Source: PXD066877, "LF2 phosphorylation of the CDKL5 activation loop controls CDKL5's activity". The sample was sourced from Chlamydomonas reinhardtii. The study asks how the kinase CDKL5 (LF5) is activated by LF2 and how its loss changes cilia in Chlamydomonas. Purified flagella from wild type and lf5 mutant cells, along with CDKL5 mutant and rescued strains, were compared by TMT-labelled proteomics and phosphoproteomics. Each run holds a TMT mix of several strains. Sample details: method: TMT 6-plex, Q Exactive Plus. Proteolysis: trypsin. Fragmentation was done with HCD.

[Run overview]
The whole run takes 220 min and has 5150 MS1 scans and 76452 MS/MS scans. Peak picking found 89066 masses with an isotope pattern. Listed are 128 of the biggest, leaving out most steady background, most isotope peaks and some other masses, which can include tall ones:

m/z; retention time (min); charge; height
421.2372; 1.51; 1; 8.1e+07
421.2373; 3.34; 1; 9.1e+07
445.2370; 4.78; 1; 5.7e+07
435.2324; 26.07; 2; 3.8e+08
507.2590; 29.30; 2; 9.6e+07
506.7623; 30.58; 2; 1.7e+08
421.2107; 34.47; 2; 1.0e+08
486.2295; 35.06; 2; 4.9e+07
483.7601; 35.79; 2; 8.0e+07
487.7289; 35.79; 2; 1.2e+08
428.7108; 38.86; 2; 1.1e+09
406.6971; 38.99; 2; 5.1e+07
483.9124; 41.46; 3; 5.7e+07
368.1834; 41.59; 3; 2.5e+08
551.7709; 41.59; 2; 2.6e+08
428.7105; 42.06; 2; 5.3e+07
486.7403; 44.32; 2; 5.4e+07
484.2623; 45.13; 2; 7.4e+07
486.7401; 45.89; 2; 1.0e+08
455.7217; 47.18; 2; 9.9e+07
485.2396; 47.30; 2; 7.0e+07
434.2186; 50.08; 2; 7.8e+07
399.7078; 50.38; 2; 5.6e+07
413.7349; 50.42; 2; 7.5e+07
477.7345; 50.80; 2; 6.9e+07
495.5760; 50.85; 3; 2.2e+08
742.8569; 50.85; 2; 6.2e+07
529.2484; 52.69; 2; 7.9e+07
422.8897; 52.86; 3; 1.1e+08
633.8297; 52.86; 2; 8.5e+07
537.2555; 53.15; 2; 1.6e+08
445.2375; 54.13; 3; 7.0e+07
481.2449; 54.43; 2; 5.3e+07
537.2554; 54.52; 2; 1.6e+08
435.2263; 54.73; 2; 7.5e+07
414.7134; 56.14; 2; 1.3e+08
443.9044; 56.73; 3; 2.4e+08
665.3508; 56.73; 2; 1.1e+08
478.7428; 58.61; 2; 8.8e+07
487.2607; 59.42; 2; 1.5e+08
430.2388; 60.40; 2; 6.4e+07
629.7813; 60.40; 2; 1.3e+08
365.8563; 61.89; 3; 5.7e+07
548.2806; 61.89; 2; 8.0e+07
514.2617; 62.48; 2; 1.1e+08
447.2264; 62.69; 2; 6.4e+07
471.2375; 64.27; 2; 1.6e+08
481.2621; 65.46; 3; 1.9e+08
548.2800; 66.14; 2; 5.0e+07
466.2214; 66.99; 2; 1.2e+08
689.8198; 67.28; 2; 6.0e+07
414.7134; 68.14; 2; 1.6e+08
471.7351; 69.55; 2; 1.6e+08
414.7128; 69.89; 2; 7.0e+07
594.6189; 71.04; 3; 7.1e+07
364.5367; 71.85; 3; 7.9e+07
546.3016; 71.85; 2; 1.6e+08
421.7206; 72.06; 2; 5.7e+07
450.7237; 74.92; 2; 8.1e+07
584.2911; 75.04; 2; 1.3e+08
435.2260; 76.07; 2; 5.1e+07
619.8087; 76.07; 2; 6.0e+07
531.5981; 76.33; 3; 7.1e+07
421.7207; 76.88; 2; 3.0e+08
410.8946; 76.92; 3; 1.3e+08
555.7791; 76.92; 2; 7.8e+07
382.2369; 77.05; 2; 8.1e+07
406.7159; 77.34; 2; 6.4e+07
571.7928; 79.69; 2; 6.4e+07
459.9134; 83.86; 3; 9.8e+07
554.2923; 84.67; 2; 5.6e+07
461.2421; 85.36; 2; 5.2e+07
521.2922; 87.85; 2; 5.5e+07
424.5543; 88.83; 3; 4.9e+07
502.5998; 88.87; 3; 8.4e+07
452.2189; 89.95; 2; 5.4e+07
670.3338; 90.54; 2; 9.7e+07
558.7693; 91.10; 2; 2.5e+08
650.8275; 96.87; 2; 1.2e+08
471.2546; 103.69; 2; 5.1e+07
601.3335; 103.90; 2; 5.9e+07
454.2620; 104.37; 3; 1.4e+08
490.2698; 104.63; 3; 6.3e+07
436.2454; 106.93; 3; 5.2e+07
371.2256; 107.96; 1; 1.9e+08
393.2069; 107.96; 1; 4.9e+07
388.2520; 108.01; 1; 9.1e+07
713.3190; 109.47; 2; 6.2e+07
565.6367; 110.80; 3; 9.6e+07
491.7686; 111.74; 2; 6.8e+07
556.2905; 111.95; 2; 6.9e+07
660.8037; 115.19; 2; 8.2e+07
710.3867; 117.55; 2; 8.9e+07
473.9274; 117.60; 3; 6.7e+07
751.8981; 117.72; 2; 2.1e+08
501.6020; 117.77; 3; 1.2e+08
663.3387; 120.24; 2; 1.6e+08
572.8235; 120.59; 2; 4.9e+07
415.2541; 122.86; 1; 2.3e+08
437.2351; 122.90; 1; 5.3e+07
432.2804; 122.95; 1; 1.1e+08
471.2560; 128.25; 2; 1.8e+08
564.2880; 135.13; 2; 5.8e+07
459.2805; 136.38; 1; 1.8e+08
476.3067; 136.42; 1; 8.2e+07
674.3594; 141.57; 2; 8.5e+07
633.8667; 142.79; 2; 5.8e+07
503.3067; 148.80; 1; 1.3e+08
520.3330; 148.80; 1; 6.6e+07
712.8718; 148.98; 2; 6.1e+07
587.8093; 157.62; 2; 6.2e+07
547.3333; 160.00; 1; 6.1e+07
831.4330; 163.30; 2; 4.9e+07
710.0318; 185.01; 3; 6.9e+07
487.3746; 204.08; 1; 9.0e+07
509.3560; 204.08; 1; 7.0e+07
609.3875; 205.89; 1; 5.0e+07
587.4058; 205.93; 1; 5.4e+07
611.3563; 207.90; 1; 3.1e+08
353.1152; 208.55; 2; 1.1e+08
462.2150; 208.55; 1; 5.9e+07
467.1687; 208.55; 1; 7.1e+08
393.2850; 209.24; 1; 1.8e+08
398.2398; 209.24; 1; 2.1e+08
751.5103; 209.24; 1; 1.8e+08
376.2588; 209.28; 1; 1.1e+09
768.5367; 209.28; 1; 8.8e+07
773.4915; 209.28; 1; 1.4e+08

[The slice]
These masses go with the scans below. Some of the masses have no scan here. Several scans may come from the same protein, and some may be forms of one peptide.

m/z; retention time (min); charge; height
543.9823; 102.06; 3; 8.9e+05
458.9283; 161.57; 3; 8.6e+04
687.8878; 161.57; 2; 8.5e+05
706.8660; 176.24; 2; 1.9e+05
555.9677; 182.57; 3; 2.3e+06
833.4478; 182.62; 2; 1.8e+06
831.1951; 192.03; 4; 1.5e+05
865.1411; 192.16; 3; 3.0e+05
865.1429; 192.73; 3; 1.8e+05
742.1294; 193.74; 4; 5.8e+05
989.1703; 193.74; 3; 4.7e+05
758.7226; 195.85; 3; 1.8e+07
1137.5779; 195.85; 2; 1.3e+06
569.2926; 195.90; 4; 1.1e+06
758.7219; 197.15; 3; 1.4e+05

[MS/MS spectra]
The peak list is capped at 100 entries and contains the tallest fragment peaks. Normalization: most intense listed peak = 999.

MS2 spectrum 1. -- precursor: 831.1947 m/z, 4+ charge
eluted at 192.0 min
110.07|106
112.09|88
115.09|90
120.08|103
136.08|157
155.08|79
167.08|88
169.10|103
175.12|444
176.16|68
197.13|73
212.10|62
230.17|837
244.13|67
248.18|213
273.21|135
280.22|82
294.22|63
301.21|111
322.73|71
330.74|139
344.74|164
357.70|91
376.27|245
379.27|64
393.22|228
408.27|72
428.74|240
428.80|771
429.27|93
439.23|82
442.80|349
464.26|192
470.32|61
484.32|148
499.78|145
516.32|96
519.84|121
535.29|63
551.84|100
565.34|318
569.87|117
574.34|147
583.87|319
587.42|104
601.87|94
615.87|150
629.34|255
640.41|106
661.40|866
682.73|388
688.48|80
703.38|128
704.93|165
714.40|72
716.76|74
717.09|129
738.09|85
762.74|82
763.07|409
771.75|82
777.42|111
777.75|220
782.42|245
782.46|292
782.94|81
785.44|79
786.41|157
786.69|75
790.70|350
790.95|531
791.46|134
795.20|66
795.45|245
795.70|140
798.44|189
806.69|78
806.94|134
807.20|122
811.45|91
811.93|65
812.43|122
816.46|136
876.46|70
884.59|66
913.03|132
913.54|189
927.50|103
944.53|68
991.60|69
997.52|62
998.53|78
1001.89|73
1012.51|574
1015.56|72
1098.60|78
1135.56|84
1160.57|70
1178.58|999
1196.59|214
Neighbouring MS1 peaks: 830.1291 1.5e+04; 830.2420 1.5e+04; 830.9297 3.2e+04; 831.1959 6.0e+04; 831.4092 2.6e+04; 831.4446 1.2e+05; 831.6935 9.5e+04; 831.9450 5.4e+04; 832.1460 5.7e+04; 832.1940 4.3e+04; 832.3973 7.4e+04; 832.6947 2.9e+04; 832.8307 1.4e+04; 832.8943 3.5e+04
Peak identities: {"175.12": "y1", "439.23": "y3", "786.41": "y6", "1012.51": "y8", "587.42": "b1", "294.22": "b1^2", "688.48": "b2", "344.74": "b2^2", "884.59": "b4", "442.80": "b4^2", "516.32": "b5^2", "551.84": "b6^2", "615.87": "b7^2", "682.73": "b12^3", "1178.58": "y10-H3PO4", "876.46": "y13-H3PO4^2", "997.52": "y15-H3PO4^2", "806.69": "precursor-H3PO4^4", "574.34": "internal-TK[+229.1629]D", "703.38": "internal-ETK[+229.1629]D", "112.09": "immonium R-NH3", "120.08": "immonium F", "136.08": "immonium Y", "230.17": "whole tag", "806.94": "precursor-H3PO4^4 iso1", "807.20": "precursor-H3PO4^4 iso2"}
Peptide: [+229.1629]-K[+229.1629]TPVM[+15.9949]AQLETK[+229.1629]DPS[+79.9663]PESFIYTR (uncertain); or [+229.1629]-K[+229.1629]TPVM[+15.9949]AQLET[+79.9663]K[+229.1629]DPSPESFIYTR (outside chance)
Protein: EF-hand domain-containing protein (CHLRE_10g466650v5, A8I1S7)

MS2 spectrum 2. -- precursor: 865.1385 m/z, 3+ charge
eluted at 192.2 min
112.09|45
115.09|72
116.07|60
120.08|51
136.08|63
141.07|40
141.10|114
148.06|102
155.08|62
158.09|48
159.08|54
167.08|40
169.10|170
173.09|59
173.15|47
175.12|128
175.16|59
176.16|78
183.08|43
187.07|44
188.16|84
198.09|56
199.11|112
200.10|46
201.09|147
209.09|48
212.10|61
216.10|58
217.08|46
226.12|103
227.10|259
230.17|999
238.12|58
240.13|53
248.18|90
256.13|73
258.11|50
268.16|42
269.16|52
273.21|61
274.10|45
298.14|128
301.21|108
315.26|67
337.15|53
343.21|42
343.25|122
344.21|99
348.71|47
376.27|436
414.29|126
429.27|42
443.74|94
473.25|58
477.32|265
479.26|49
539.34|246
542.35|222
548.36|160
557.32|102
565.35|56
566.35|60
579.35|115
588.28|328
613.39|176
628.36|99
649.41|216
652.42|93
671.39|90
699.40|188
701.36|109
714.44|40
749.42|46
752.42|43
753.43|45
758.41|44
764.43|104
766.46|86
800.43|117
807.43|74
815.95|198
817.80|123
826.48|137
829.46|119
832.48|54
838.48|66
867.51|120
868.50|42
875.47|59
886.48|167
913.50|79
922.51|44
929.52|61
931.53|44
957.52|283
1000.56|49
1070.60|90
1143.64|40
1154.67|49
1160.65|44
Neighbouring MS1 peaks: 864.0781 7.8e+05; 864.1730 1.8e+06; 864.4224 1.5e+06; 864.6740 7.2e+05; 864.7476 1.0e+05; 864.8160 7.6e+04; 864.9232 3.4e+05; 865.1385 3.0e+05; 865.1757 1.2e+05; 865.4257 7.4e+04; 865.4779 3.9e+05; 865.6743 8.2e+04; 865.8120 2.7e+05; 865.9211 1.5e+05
Peak identities: {"376.27": "y1", "539.34": "y2", "652.42": "y3", "766.46": "y4", "867.51": "y5", "1154.67": "y8", "344.21": "b1", "473.25": "b2", "588.28": "b3", "701.36": "b4", "800.43": "b5", "579.35": "b6^2", "671.39": "b8-H3PO4^2", "758.41": "b10-H3PO4^2", "922.51": "b13-H3PO4^2", "832.48": "precursor-H3PO4^3", "136.08": "immonium Y", "230.17": "whole tag"}
Peptide: [+229.1629]-NEDLVK[+229.1629]TT[+79.9663]SSLTNIYK[+229.1629] (uncertain); or [+229.1629]-NEDLVK[+229.1629]T[+79.9663]TSSLTNIYK[+229.1629] (outside chance)
Protein: EF-hand domain-containing protein (CHLRE_10g466650v5, A8I1S7)

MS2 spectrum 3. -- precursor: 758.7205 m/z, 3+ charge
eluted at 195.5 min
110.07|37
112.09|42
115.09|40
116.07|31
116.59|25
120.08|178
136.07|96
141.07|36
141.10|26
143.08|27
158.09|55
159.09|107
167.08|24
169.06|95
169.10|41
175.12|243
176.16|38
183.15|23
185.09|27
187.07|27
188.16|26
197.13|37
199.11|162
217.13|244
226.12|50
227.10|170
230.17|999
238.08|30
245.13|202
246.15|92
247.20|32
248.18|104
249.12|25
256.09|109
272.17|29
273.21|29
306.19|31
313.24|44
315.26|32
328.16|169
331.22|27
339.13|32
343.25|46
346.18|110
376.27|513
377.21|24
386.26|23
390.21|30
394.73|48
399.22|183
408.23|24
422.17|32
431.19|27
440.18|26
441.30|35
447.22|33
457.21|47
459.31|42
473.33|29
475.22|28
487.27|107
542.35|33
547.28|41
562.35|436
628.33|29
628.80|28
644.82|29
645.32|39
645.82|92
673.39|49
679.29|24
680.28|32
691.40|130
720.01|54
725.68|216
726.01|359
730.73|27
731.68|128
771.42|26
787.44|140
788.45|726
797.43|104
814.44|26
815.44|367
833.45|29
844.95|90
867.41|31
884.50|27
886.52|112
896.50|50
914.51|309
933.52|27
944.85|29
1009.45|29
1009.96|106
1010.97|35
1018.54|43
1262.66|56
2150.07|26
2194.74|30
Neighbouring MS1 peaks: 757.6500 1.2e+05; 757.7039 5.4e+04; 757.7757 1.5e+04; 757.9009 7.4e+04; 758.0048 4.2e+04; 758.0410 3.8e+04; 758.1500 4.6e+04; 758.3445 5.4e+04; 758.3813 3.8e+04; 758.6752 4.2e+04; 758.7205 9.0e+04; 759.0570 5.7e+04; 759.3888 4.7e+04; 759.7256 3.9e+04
Peak identities: {"376.27": "y1", "562.35": "y2", "691.40": "y3", "788.45": "y4", "394.73": "y4^2", "1018.54": "y6", "1262.66": "y8", "187.07": "b2", "673.39": "y3-H2O", "771.42": "y4-NH3", "169.06": "b2-H2O", "256.09": "b3-H3PO4", "815.44": "b6-H3PO4", "408.23": "b6-H3PO4^2", "914.51": "b7-H3PO4", "328.16": "internal-PFT-H2O", "346.18": "internal-PFT", "475.22": "internal-PFTE", "120.08": "immonium F", "159.09": "immonium W", "230.17": "whole tag"}
Peptide: [+42.0106]-SGS[+79.9663]TTK[+229.1629]VPFTEPEWK[+229.1629] (uncertain); or [+42.0106]-SGST[+79.9663]TK[+229.1629]VPFTEPEWK[+229.1629] (outside chance); or [+42.0106]-SGSTT[+79.9663]K[+229.1629]VPFTEPEWK[+229.1629] (outside chance)
Protein: EF-hand domain-containing protein (CHLRE_10g466650v5, A8I1S7)

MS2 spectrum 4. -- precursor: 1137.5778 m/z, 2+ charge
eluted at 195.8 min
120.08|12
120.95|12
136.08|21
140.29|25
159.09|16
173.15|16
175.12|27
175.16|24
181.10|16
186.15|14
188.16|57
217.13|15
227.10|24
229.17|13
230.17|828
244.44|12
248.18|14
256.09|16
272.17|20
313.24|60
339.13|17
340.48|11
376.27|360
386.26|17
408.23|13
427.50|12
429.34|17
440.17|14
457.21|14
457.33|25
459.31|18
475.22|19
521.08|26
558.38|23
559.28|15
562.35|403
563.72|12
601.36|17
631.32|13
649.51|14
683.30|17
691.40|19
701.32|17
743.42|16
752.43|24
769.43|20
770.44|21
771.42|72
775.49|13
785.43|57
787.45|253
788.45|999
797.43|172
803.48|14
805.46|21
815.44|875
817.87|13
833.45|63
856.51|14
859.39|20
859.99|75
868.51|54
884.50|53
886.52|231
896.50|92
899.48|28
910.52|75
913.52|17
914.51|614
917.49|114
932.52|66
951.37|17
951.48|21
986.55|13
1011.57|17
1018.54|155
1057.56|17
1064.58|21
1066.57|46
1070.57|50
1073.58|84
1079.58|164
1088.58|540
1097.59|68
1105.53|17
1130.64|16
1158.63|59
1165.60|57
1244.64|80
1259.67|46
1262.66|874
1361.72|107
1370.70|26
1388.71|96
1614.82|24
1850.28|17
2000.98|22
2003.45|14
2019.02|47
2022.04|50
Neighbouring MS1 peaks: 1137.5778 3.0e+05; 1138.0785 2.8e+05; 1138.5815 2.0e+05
Peak identities: {"376.27": "y1", "562.35": "y2", "691.40": "y3", "788.45": "y4", "917.49": "y5", "1018.54": "y6", "1165.60": "y7", "1262.66": "y8", "1361.72": "y9", "859.99": "y10^2", "910.52": "y11^2", "770.44": "y4-H2O", "771.42": "y4-NH3", "899.48": "y5-H2O", "1244.64": "y8-H2O", "256.09": "b3-H3PO4", "815.44": "b6-H3PO4", "914.51": "b7-H3PO4", "1011.57": "b8-H3PO4", "1158.63": "b9-H3PO4", "1259.67": "b10-H3PO4", "1388.71": "b11-H3PO4", "1614.82": "b13-H3PO4", "1088.58": "precursor-H3PO4^2", "227.10": "internal-EP", "429.34": "internal-K[+229.1629]V-CO", "457.33": "internal-K[+229.1629]V", "459.31": "internal-TK[+229.1629]", "475.22": "internal-PFTE", "558.38": "internal-TK[+229.1629]V", "701.32": "internal-PFTEPE", "120.08": "immonium F", "159.09": "immonium W", "230.17": "whole tag"}
Peptide: [+42.0106]-S[+79.9663]GSTTK[+229.1629]VPFTEPEWK[+229.1629] (probable); or [+42.0106]-SGST[+79.9663]TK[+229.1629]VPFTEPEWK[+229.1629] (outside chance); or [+42.0106]-SGS[+79.9663]TTK[+229.1629]VPFTEPEWK[+229.1629] (outside chance)
Protein: EF-hand domain-containing protein (CHLRE_10g466650v5, A8I1S7)

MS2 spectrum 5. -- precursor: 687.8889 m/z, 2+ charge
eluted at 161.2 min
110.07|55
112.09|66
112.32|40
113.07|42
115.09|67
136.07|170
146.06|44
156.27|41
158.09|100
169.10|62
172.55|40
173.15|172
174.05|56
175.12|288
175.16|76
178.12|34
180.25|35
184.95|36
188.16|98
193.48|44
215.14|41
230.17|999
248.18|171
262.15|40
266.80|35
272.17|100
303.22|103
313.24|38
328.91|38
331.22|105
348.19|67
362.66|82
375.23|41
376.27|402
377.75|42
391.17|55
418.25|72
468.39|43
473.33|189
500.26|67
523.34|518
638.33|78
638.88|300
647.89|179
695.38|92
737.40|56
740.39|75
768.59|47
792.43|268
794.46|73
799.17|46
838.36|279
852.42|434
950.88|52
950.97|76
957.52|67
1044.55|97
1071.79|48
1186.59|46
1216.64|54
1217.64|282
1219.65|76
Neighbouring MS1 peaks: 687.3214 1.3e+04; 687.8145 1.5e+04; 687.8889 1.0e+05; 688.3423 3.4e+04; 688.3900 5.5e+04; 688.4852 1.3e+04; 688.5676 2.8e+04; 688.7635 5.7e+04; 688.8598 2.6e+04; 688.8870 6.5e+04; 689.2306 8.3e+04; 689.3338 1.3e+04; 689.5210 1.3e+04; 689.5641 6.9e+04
Peak identities: {"376.27": "y1", "523.34": "y2", "794.46": "y5", "957.52": "y6", "1044.55": "y7", "331.22": "b1", "418.25": "b2", "638.33": "b4", "737.40": "b5", "852.42": "b6", "303.22": "a1", "136.07": "immonium Y", "230.17": "whole tag"}
Peptide: [+229.1629]-TSYGVDFK[+229.1629] (secure)
Protein: EF-hand domain-containing protein (CHLRE_10g466650v5, A8I1S7)

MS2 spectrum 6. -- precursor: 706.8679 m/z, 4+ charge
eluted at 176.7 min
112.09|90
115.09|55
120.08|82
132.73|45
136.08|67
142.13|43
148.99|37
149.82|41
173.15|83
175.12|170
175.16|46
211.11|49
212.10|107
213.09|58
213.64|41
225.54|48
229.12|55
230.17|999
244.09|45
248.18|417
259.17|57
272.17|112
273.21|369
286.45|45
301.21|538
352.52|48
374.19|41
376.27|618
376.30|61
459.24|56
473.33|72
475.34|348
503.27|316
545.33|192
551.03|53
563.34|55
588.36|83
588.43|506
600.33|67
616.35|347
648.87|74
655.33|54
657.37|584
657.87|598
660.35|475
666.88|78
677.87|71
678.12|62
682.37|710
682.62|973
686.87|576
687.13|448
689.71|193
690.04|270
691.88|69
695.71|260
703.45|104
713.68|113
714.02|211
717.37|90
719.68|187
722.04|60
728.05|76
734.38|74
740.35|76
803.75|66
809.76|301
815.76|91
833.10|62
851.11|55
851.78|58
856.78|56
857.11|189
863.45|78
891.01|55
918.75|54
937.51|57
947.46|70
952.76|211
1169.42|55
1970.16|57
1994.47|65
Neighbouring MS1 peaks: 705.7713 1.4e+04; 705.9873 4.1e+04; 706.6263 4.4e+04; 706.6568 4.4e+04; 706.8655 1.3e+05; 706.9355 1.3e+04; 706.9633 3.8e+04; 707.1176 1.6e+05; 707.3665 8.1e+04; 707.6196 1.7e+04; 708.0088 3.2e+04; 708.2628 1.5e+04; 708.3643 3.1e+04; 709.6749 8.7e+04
Peak identities: {"376.27": "y1", "475.34": "y2", "588.43": "y3", "703.45": "y4", "657.37": "y9^2", "301.21": "b1", "545.33": "b3", "660.35": "b4", "717.37": "b5", "600.33": "y8-NH3^2", "691.88": "y10-H2O^2", "273.21": "a1", "682.37": "precursor-H3PO4^4", "112.09": "immonium R-NH3", "120.08": "immonium F", "230.17": "whole tag", "657.87": "y9^2 iso1", "682.62": "precursor-H3PO4^4 iso1"}
Peptide: [+229.1629]-APFN[+0.9840]GT[+79.9663]EQLRSPNRNEDLVK[+229.1629] (probable)
Protein: EF-hand domain-containing protein (CHLRE_10g466650v5, A8I1S7)

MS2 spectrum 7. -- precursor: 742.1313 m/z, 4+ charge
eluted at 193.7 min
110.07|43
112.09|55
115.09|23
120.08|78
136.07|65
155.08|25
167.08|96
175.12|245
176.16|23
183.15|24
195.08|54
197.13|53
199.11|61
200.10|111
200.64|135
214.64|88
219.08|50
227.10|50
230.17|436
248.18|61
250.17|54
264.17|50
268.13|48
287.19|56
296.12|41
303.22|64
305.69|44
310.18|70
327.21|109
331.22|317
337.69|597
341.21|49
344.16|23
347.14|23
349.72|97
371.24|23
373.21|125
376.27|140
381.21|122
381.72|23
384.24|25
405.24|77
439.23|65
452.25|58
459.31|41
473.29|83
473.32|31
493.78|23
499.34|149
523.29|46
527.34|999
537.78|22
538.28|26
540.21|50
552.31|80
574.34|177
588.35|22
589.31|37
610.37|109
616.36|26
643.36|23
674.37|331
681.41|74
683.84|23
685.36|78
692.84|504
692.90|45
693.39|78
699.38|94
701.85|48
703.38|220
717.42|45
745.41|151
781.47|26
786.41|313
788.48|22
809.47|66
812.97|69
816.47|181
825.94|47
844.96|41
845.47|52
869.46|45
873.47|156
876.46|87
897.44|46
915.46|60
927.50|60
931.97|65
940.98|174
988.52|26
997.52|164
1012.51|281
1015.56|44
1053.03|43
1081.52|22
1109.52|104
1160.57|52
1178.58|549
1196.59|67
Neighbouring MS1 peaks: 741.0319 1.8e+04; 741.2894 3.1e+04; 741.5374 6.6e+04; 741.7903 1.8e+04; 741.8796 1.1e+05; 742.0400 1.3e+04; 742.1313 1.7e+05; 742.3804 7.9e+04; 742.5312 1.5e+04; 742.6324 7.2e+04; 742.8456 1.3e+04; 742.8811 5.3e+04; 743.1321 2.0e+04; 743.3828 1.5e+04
Peak identities: {"175.12": "y1", "439.23": "y3", "552.31": "y4", "699.38": "y5", "786.41": "y6", "915.46": "y7", "1012.51": "y8", "331.22": "b1", "527.34": "b3", "674.37": "b4", "745.41": "b5", "873.47": "b6", "844.96": "b11^2", "897.44": "y7-H2O", "1081.52": "y9-H3PO4", "1178.58": "y10-H3PO4", "825.94": "y12-H3PO4^2", "876.46": "y13-H3PO4^2", "940.98": "y14-H3PO4^2", "997.52": "y15-H3PO4^2", "610.37": "b4-CH4SO", "681.41": "b5-CH4SO", "809.47": "b6-CH4SO", "303.22": "a1", "499.34": "a3", "717.42": "a5", "845.47": "a6", "197.13": "internal-PV", "199.11": "internal-PE-CO", "200.10": "internal-AQ", "219.08": "internal-M[+15.9949]A", "227.10": "internal-PE", "344.16": "internal-PVM[+15.9949]", "347.14": "internal-M[+15.9949]AQ", "459.31": "internal-TK[+229.1629]", "473.29": "internal-K[+229.1629]D", "574.34": "internal-TK[+229.1629]D", "588.35": "internal-ETK[+229.1629]", "703.38": "internal-ETK[+229.1629]D", "112.09": "immonium R-NH3", "120.08": "immonium F", "136.07": "immonium Y", "230.17": "whole tag"}
Peptide: [+229.1629]-TPVM[+15.9949]AQLETK[+229.1629]DPS[+79.9663]PESFIYTR at M+1 (probable)
Protein: EF-hand domain-containing protein (CHLRE_10g466650v5, A8I1S7)

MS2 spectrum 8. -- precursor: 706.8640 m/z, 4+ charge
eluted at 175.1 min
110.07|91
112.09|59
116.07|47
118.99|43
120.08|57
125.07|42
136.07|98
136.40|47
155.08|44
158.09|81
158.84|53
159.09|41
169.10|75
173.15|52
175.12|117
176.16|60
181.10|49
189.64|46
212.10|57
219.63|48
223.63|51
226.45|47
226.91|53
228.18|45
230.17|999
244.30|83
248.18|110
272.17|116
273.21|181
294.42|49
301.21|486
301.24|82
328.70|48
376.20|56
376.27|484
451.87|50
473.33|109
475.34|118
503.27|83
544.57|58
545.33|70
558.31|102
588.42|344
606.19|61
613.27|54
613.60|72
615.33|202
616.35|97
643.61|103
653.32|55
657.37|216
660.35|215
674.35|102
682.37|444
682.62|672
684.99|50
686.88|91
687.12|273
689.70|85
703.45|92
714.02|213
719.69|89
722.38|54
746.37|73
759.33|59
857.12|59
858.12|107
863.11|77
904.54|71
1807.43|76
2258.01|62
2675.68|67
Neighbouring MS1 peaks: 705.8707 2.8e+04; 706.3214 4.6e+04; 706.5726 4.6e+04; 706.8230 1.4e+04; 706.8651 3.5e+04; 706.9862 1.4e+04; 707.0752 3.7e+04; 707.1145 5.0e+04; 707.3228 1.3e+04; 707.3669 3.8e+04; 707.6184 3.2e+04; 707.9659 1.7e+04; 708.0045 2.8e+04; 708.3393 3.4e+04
The same precursor as scan 6, but 2 min earlier. Shared peaks include that scan's b1, b3, b4, y1, y2, y3, y4 and y9^2.
Peak identities: {"376.27": "y1", "475.34": "y2", "588.42": "y3", "703.45": "y4", "657.37": "y9^2", "301.21": "b1", "545.33": "b3", "660.35": "b4", "273.21": "a1", "682.37": "precursor-H3PO4^4", "112.09": "immonium R-NH3", "120.08": "immonium F", "230.17": "whole tag", "682.62": "precursor-H3PO4^4 iso1"}
Peptide: [+229.1629]-APFN[+0.9840]GT[+79.9663]EQLRSPNRNEDLVK[+229.1629] (favoured)
Protein: EF-hand domain-containing protein (CHLRE_10g466650v5, A8I1S7), if the peptide is right

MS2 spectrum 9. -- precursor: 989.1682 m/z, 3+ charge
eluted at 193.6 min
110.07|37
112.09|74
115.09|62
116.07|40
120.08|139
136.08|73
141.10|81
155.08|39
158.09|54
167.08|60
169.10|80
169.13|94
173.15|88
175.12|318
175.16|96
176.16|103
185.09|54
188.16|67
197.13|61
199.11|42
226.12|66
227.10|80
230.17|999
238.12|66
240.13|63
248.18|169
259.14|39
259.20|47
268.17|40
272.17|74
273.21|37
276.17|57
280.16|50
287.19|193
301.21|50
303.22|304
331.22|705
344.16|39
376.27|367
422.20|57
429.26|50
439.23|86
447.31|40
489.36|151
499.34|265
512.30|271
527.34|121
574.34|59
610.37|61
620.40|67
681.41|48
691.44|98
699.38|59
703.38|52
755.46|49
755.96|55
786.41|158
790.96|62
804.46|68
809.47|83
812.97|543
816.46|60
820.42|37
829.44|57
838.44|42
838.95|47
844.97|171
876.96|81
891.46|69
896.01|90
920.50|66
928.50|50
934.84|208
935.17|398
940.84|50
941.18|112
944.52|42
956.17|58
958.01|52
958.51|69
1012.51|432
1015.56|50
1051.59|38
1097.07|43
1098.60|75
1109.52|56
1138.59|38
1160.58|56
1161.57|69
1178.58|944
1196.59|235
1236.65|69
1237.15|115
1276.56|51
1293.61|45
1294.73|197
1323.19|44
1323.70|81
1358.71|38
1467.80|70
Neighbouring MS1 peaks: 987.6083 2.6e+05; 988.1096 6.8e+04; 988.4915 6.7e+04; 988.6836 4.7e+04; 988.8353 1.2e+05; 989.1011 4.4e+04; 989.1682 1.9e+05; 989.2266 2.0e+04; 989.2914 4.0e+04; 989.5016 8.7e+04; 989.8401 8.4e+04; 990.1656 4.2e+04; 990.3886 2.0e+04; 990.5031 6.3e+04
Peak identities: {"175.12": "y1", "276.17": "y2", "439.23": "y3", "699.38": "y5", "786.41": "y6", "1012.51": "y8", "1276.56": "y10", "331.22": "b1", "527.34": "b3", "844.97": "b11^2", "158.09": "y1-NH3", "259.14": "y2-NH3", "422.20": "y3-NH3", "1178.58": "y10-H3PO4", "1293.61": "y11-H3PO4", "1097.07": "y17-H3PO4^2", "610.37": "b4-CH4SO", "681.41": "b5-CH4SO", "809.47": "b6-CH4SO", "1051.59": "b8-CH4SO", "303.22": "a1", "499.34": "a3", "956.17": "precursor-H3PO4^3", "344.16": "internal-PVM[+15.9949]", "574.34": "internal-TK[+229.1629]D", "703.38": "internal-ETK[+229.1629]D", "112.09": "immonium R-NH3", "120.08": "immonium F", "136.08": "immonium Y", "230.17": "whole tag"}
Peptide: [+229.1629]-TPVM[+15.9949]AQLETK[+229.1629]DPS[+79.9663]PESFIYTR at M+1 (secure)
Protein: EF-hand domain-containing protein (CHLRE_10g466650v5, A8I1S7)

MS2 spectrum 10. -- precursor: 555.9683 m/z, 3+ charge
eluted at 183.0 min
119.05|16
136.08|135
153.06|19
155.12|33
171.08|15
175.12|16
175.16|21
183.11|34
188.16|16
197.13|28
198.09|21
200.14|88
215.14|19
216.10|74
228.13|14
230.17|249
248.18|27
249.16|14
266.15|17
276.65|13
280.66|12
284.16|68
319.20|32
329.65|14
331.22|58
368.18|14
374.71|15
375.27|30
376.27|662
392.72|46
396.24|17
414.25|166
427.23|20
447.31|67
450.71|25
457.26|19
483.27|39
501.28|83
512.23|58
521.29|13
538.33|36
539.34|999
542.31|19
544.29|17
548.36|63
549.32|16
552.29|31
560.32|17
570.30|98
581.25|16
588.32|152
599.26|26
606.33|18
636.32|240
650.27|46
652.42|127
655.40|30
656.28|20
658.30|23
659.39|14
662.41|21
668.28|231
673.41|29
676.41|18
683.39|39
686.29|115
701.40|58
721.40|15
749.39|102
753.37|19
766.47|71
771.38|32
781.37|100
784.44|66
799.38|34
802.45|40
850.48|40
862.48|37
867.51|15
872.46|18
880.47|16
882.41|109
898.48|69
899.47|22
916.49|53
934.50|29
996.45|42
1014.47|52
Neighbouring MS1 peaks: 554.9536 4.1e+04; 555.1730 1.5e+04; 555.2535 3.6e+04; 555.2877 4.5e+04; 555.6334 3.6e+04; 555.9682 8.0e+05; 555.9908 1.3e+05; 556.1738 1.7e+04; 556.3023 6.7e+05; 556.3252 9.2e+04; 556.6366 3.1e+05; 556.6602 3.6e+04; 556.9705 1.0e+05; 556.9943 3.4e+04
Peak identities: {"376.27": "y1", "539.34": "y2", "652.42": "y3", "766.47": "y4", "867.51": "y5", "331.22": "b1", "512.23": "b2", "599.26": "b3", "686.29": "b4", "799.38": "b5", "1014.47": "b7", "850.48": "y5-NH3", "414.25": "b2-H3PO4", "501.28": "b3-H3PO4", "581.25": "b3-H2O", "588.32": "b4-H3PO4", "668.28": "b4-H2O", "701.40": "b5-H3PO4", "781.37": "b5-H2O", "802.45": "b6-H3PO4", "882.41": "b6-H2O", "916.49": "b7-H3PO4", "996.45": "b7-H2O", "658.30": "a4", "771.38": "a5", "197.13": "internal-LT-H2O", "198.09": "internal-TN-H2O", "200.14": "internal-NI-CO", "215.14": "internal-LT", "216.10": "internal-TN", "228.13": "internal-NI", "136.08": "immonium Y", "230.17": "whole tag"}
Peptide: [+229.1629]-TT[+79.9663]SSLTNIYK[+229.1629] (probable)
Protein: EF-hand domain-containing protein (CHLRE_10g466650v5, A8I1S7)

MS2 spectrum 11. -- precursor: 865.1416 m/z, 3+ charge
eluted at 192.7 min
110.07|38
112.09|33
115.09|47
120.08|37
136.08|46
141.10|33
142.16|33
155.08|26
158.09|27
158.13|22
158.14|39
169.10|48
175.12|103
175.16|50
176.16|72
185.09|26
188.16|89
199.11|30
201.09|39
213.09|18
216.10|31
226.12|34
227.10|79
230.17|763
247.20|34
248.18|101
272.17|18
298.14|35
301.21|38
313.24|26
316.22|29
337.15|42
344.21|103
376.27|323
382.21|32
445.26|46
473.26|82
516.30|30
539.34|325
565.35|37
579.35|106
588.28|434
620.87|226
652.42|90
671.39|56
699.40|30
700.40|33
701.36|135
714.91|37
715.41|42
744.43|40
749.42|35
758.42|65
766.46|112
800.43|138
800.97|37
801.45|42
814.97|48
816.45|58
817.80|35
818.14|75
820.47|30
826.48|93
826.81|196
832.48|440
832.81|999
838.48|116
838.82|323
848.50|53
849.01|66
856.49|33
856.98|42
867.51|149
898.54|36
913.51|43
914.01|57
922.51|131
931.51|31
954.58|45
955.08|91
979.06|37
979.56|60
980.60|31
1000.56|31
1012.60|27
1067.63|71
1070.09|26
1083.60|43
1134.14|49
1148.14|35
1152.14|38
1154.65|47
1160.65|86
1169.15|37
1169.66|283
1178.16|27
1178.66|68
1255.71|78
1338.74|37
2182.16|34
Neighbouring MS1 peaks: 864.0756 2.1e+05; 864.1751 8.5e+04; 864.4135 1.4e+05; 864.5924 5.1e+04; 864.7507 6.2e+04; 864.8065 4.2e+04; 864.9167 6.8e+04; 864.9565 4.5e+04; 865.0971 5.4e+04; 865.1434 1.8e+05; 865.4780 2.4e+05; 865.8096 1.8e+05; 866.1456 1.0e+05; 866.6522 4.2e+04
Relative to scan 10, this peptide measures about 927.52 Da heavier. Shared peaks include that scan's y1, y2, y3, y4 and y5.
Peak identities: {"376.27": "y1", "539.34": "y2", "652.42": "y3", "766.46": "y4", "867.51": "y5", "980.60": "y6", "1067.63": "y7", "1154.65": "y8", "1255.71": "y9", "344.21": "b1", "473.26": "b2", "588.28": "b3", "701.36": "b4", "800.43": "b5", "579.35": "b6^2", "1338.74": "y10-H3PO4", "848.50": "y11-H3PO4^2", "954.58": "y13-H3PO4^2", "620.87": "b7-H3PO4^2", "671.39": "b8-H3PO4^2", "714.91": "b9-H3PO4^2", "758.42": "b10-H3PO4^2", "814.97": "b11-H3PO4^2", "922.51": "b13-H3PO4^2", "979.06": "b14-H3PO4^2", "316.22": "a1", "445.26": "a2", "832.48": "precursor-H3PO4^3", "136.08": "immonium Y", "230.17": "whole tag", "715.41": "b9-H3PO4^2 iso1", "832.81": "precursor-H3PO4^3 iso1", "849.01": "y11-H3PO4^2 iso1", "955.08": "y13-H3PO4^2 iso1", "979.56": "b14-H3PO4^2 iso1"}
Peptide: [+229.1629]-NEDLVK[+229.1629]T[+79.9663]TSSLTNIYK[+229.1629] (secure)
Protein: EF-hand domain-containing protein (CHLRE_10g466650v5, A8I1S7)

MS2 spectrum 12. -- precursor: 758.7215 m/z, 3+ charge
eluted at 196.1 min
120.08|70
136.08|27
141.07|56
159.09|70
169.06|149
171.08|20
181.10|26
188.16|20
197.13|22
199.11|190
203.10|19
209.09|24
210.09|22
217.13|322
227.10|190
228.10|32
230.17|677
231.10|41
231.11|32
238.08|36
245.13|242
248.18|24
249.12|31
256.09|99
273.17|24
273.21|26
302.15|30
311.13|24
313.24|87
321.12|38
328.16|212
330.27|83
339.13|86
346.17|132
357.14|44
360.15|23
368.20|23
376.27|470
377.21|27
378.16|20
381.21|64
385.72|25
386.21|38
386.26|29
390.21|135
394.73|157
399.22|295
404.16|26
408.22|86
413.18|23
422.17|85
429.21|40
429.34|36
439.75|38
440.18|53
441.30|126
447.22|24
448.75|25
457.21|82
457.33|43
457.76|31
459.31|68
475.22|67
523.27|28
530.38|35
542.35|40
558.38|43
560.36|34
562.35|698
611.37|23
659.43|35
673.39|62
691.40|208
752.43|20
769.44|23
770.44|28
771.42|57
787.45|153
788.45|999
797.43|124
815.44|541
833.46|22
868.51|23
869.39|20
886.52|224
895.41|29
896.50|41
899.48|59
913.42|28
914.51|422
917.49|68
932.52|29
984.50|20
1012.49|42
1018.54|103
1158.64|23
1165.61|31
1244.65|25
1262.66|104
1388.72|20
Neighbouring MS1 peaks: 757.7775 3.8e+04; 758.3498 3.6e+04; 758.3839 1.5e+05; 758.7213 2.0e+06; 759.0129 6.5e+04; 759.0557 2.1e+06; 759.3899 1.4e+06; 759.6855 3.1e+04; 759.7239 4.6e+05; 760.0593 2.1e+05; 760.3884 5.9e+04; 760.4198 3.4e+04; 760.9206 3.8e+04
Same neutral mass as scan 4, in a different charge state and at about the same time. The peaks in common include scan 4's y1, y2, y3, y4, y5, y6, y7 and y8.
Peak identities: {"376.27": "y1", "562.35": "y2", "691.40": "y3", "788.45": "y4", "394.73": "y4^2", "917.49": "y5", "1018.54": "y6", "1165.61": "y7", "1262.66": "y8", "913.42": "b6", "1012.49": "b7", "273.17": "y2-NH3^2", "673.39": "y3-H2O", "770.44": "y4-H2O", "771.42": "y4-NH3", "385.72": "y4-H2O^2", "386.21": "y4-NH3^2", "899.48": "y5-H2O", "1244.65": "y8-H2O", "169.06": "b2-H3PO4", "256.09": "b3-H3PO4", "357.14": "b4-H3PO4", "815.44": "b6-H3PO4", "895.41": "b6-H2O", "408.22": "b6-H3PO4^2", "914.51": "b7-H3PO4", "457.76": "b7-H3PO4^2", "1158.64": "b9-H3PO4", "1388.72": "b11-H3PO4", "984.50": "a7", "197.13": "internal-VP", "199.11": "internal-EP-CO", "203.10": "internal-TT", "209.09": "internal-EP-H2O", "217.13": "internal-PF-CO", "227.10": "internal-EP", "231.10": "internal-TE", "231.11": "internal-FT-H2O", "245.13": "internal-PF", "249.12": "internal-FT", "328.16": "internal-PFT-H2O", "346.17": "internal-PFT", "360.15": "internal-FTE-H2O", "378.16": "internal-FTE", "413.18": "internal-PEW", "429.34": "internal-K[+229.1629]V-CO", "441.30": "internal-TK[+229.1629]-H2O", "457.33": "internal-K[+229.1629]V", "459.31": "internal-TK[+229.1629]", "475.22": "internal-PFTE", "542.35": "internal-TTK[+229.1629]-H2O", "558.38": "internal-TK[+229.1629]V", "560.36": "internal-TTK[+229.1629]", "659.43": "internal-TTK[+229.1629]V", "120.08": "immonium F", "159.09": "immonium W", "230.17": "whole tag"}
Peptide: [+42.0106]-S[+79.9663]GSTTK[+229.1629]VPFTEPEWK[+229.1629] (uncertain); or [+42.0106]-SGS[+79.9663]TTK[+229.1629]VPFTEPEWK[+229.1629] (outside chance); or [+42.0106]-SGST[+79.9663]TK[+229.1629]VPFTEPEWK[+229.1629] (outside chance)
Protein: EF-hand domain-containing protein (CHLRE_10g466650v5, A8I1S7)

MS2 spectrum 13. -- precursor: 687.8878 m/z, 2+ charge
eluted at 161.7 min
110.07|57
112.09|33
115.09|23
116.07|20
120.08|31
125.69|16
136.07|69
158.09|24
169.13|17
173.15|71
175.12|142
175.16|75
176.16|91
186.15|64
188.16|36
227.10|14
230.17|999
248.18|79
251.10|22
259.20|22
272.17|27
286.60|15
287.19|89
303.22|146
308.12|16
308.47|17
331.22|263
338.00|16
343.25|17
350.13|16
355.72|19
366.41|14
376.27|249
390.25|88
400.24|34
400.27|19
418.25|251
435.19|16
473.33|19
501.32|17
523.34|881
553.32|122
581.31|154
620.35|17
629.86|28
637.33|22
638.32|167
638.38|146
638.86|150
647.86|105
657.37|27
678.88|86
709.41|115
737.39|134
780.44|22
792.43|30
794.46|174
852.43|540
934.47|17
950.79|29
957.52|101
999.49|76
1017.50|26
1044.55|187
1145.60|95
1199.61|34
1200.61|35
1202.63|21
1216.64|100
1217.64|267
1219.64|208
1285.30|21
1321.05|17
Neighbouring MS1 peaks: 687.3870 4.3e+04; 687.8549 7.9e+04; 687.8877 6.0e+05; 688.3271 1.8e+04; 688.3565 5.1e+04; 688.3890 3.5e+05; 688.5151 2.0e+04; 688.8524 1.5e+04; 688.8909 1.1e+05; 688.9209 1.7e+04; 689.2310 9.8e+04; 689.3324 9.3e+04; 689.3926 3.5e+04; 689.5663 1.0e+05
The same precursor as scan 5. The peaks in common include that scan's b2, b5, b6, y1, y2, y5, y6 and y7.
Peak identities: {"376.27": "y1", "523.34": "y2", "794.46": "y5", "957.52": "y6", "1044.55": "y7", "331.22": "b1", "418.25": "b2", "581.31": "b3", "737.39": "b5", "852.43": "b6", "999.49": "b7", "620.35": "y3-H2O", "400.24": "b2-H2O", "303.22": "a1", "390.25": "a2", "553.32": "a3", "709.41": "a5", "678.88": "precursor-H2O^2", "251.10": "internal-SY", "308.12": "internal-SYG", "435.19": "internal-YGVD", "120.08": "immonium F", "136.07": "immonium Y", "230.17": "whole tag"}
Peptide: [+229.1629]-TSYGVDFK[+229.1629] (secure)
Protein: EF-hand domain-containing protein (CHLRE_10g466650v5, A8I1S7)

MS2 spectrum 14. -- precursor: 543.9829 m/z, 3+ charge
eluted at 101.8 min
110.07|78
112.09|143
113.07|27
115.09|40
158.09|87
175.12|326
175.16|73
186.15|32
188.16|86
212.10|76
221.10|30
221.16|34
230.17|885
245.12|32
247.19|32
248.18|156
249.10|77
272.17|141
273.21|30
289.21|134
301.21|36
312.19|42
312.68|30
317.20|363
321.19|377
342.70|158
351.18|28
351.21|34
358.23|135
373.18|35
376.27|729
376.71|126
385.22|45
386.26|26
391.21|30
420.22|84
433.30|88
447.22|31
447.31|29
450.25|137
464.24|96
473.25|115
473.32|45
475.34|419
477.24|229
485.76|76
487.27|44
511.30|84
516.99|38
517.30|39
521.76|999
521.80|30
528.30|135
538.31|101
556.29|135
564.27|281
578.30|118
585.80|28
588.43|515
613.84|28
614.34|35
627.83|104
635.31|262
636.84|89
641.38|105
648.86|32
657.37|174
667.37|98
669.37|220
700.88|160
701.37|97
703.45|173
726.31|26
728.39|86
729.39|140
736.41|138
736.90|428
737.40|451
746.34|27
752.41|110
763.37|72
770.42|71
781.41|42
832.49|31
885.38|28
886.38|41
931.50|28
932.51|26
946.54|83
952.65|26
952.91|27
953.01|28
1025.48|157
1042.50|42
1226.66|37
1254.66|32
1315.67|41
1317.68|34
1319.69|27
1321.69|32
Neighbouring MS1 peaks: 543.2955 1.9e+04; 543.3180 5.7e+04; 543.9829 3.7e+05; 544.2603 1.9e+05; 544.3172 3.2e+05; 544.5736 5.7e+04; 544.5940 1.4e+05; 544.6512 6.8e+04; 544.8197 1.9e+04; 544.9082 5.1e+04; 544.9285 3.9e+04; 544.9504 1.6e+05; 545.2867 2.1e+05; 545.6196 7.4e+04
Compared with scan 6, this peptide measures about 1194.52 Da lighter. Shared peaks include scan 6's y1, y2, y3, y4 and y9^2.
Peak identities: {"376.27": "y1", "475.34": "y2", "588.43": "y3", "703.45": "y4", "832.49": "y5", "946.54": "y6", "657.37": "y9^2", "317.20": "b1", "528.30": "b3", "342.70": "b4^2", "464.24": "b6^2", "1042.50": "b7", "521.76": "b7^2", "578.30": "b8^2", "1254.66": "b9", "627.83": "b9^2", "648.86": "y9-NH3^2", "667.37": "b4-NH3", "781.41": "b5-NH3", "391.21": "b5-NH3^2", "1025.48": "b7-NH3", "289.21": "a1", "386.26": "a2", "1226.66": "a9", "538.31": "precursor-NH3^3", "726.31": "internal-PNRNED", "112.09": "immonium R-NH3", "230.17": "whole tag"}
Peptide: [+229.1629]-SPNRNEDLVK[+229.1629] (secure)
Protein: EF-hand domain-containing protein (CHLRE_10g466650v5, A8I1S7)

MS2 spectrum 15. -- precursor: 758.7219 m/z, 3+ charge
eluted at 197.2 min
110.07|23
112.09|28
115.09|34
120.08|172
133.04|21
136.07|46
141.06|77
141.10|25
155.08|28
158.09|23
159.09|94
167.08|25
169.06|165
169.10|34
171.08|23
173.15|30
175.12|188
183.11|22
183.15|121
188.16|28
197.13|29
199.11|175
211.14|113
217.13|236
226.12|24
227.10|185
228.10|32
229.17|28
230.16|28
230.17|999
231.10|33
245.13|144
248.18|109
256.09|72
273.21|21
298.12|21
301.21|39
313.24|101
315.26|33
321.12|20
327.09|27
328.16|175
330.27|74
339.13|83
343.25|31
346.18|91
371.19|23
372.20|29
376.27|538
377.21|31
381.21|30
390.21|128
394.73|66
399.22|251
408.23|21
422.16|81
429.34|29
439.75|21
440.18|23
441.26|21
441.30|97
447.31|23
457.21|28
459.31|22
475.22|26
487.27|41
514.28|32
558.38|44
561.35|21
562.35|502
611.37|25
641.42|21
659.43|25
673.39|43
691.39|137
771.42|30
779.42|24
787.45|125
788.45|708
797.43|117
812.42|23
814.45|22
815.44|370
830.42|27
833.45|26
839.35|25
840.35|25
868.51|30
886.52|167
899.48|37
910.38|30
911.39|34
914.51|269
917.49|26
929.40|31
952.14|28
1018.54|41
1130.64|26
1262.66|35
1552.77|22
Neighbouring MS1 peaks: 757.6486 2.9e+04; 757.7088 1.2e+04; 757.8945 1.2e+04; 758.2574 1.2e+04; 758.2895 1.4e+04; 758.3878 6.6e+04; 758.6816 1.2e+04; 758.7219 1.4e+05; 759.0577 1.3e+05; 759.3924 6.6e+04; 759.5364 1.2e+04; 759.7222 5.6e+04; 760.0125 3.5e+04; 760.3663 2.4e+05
Peak identities: {"376.27": "y1", "562.35": "y2", "691.39": "y3", "788.45": "y4", "394.73": "y4^2", "917.49": "y5", "1018.54": "y6", "1262.66": "y8", "673.39": "y3-H2O", "771.42": "y4-NH3", "899.48": "y5-H2O", "169.06": "b2-H3PO4", "256.09": "b3-H3PO4", "815.44": "b6-H3PO4", "408.23": "b6-H3PO4^2", "914.51": "b7-H3PO4", "328.16": "internal-PFT-H2O", "346.18": "internal-PFT", "475.22": "internal-PFTE", "558.38": "internal-TK[+229.1629]V", "659.43": "internal-TTK[+229.1629]V", "120.08": "immonium F", "159.09": "immonium W", "230.17": "whole tag"}
Peptide: [+42.0106]-S[+79.9663]GSTTK[+229.1629]VPFTEPEWK[+229.1629] (uncertain); or [+42.0106]-SGS[+79.9663]TTK[+229.1629]VPFTEPEWK[+229.1629] (outside chance); or [+42.0106]-SGSTT[+79.9663]K[+229.1629]VPFTEPEWK[+229.1629] (outside chance); or [+42.0106]-SGST[+79.9663]TK[+229.1629]VPFTEPEWK[+229.1629] (outside chance)
Protein: EF-hand domain-containing protein (CHLRE_10g466650v5, A8I1S7)

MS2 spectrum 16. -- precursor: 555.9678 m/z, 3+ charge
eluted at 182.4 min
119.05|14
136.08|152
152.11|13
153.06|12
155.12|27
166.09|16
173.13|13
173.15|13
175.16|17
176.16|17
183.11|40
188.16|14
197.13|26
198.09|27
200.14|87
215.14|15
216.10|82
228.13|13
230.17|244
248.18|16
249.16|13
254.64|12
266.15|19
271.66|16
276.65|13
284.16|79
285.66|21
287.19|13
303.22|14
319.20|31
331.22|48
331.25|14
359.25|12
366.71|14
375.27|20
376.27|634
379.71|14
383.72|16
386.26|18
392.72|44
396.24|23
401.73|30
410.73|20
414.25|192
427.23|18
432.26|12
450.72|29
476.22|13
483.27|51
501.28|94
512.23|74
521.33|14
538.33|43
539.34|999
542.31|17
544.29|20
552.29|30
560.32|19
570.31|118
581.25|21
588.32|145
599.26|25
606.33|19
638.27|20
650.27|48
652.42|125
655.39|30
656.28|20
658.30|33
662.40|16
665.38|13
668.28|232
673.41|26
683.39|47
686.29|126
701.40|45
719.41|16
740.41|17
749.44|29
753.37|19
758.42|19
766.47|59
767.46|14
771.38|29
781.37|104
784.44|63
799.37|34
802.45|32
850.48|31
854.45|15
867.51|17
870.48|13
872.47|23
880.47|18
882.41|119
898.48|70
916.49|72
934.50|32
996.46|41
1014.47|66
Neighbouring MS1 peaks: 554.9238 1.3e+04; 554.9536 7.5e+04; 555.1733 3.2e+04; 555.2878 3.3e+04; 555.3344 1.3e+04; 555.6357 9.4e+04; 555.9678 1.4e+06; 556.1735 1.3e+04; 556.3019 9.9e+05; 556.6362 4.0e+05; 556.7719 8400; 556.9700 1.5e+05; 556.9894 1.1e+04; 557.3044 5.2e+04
Same precursor as scan 10. Shared peaks include that scan's b3, b4, b5, b7, y1, y2, y3 and y5.
Peak identities: {"376.27": "y1", "539.34": "y2", "652.42": "y3", "867.51": "y5", "331.22": "b1", "512.23": "b2", "599.26": "b3", "686.29": "b4", "799.37": "b5", "1014.47": "b7", "359.25": "y1-NH3", "521.33": "y2-H2O", "749.44": "y4-NH3", "850.48": "y5-NH3", "414.25": "b2-H3PO4", "501.28": "b3-H3PO4", "581.25": "b3-H2O", "588.32": "b4-H3PO4", "668.28": "b4-H2O", "701.40": "b5-H3PO4", "781.37": "b5-H2O", "802.45": "b6-H3PO4", "882.41": "b6-H2O", "916.49": "b7-H3PO4", "996.46": "b7-H2O", "303.22": "a1", "658.30": "a4", "771.38": "a5", "197.13": "internal-LT-H2O", "198.09": "internal-TN-H2O", "200.14": "internal-NI-CO", "215.14": "internal-LT", "216.10": "internal-TN", "228.13": "internal-NI", "136.08": "immonium Y", "230.17": "whole tag"}
Peptide: [+229.1629]-TT[+79.9663]SSLTNIYK[+229.1629] (probable); or [+229.1629]-TTS[+79.9663]SLTNIYK[+229.1629] (outside chance)
Protein: EF-hand domain-containing protein (CHLRE_10g466650v5, A8I1S7)

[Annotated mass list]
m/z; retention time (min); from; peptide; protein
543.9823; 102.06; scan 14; [+229.1629]-SPNRNEDLVK[+229.1629]; EF-hand domain-containing protein (A8I1S7)
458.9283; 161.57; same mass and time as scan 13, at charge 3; [+229.1629]-TSYGVDFK[+229.1629]; EF-hand domain-containing protein (A8I1S7)
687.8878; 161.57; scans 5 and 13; [+229.1629]-TSYGVDFK[+229.1629]; EF-hand domain-containing protein (A8I1S7)
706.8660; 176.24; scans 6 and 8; [+229.1629]-APFN[+0.9840]GT[+79.9663]EQLRSPNRNEDLVK[+229.1629]; EF-hand domain-containing protein (A8I1S7)
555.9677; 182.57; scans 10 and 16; [+229.1629]-TT[+79.9663]SSLTNIYK[+229.1629]; EF-hand domain-containing protein (A8I1S7)
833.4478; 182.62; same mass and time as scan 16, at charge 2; [+229.1629]-TT[+79.9663]SSLTNIYK[+229.1629] (site uncertain); EF-hand domain-containing protein (A8I1S7)
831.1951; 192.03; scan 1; [+229.1629]-K[+229.1629]TPVM[+15.9949]AQLETK[+229.1629]DPS[+79.9663]PESFIYTR (site uncertain); EF-hand domain-containing protein (A8I1S7)
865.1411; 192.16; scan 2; [+229.1629]-NEDLVK[+229.1629]TT[+79.9663]SSLTNIYK[+229.1629] (site uncertain); EF-hand domain-containing protein (A8I1S7)
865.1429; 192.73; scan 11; [+229.1629]-NEDLVK[+229.1629]T[+79.9663]TSSLTNIYK[+229.1629]; EF-hand domain-containing protein (A8I1S7)
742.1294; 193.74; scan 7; [+229.1629]-TPVM[+15.9949]AQLETK[+229.1629]DPS[+79.9663]PESFIYTR at M+1; EF-hand domain-containing protein (A8I1S7)
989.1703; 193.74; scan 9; [+229.1629]-TPVM[+15.9949]AQLETK[+229.1629]DPS[+79.9663]PESFIYTR at M+1; EF-hand domain-containing protein (A8I1S7)
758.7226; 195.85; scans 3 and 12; [+42.0106]-S[+79.9663]GSTTK[+229.1629]VPFTEPEWK[+229.1629] (site uncertain); EF-hand domain-containing protein (A8I1S7)
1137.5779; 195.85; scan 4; [+42.0106]-S[+79.9663]GSTTK[+229.1629]VPFTEPEWK[+229.1629] (site uncertain); EF-hand domain-containing protein (A8I1S7)
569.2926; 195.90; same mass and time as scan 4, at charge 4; [+42.0106]-S[+79.9663]GSTTK[+229.1629]VPFTEPEWK[+229.1629] (site uncertain); EF-hand domain-containing protein (A8I1S7)
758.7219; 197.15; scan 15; [+42.0106]-S[+79.9663]GSTTK[+229.1629]VPFTEPEWK[+229.1629] (site uncertain); EF-hand domain-containing protein (A8I1S7)

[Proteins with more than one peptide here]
- Scans 1, 2, 3, 4, 5, 6, 7, 9, 10, 11, 12, 13, 14, 15 and 16: 8 peptides of EF-hand domain-containing protein (CHLRE_10g466650v5, A8I1S7). These scans cover residues 2-16, 33-54 and 114-151 of its 352 residues. Scan 8 may belong here too.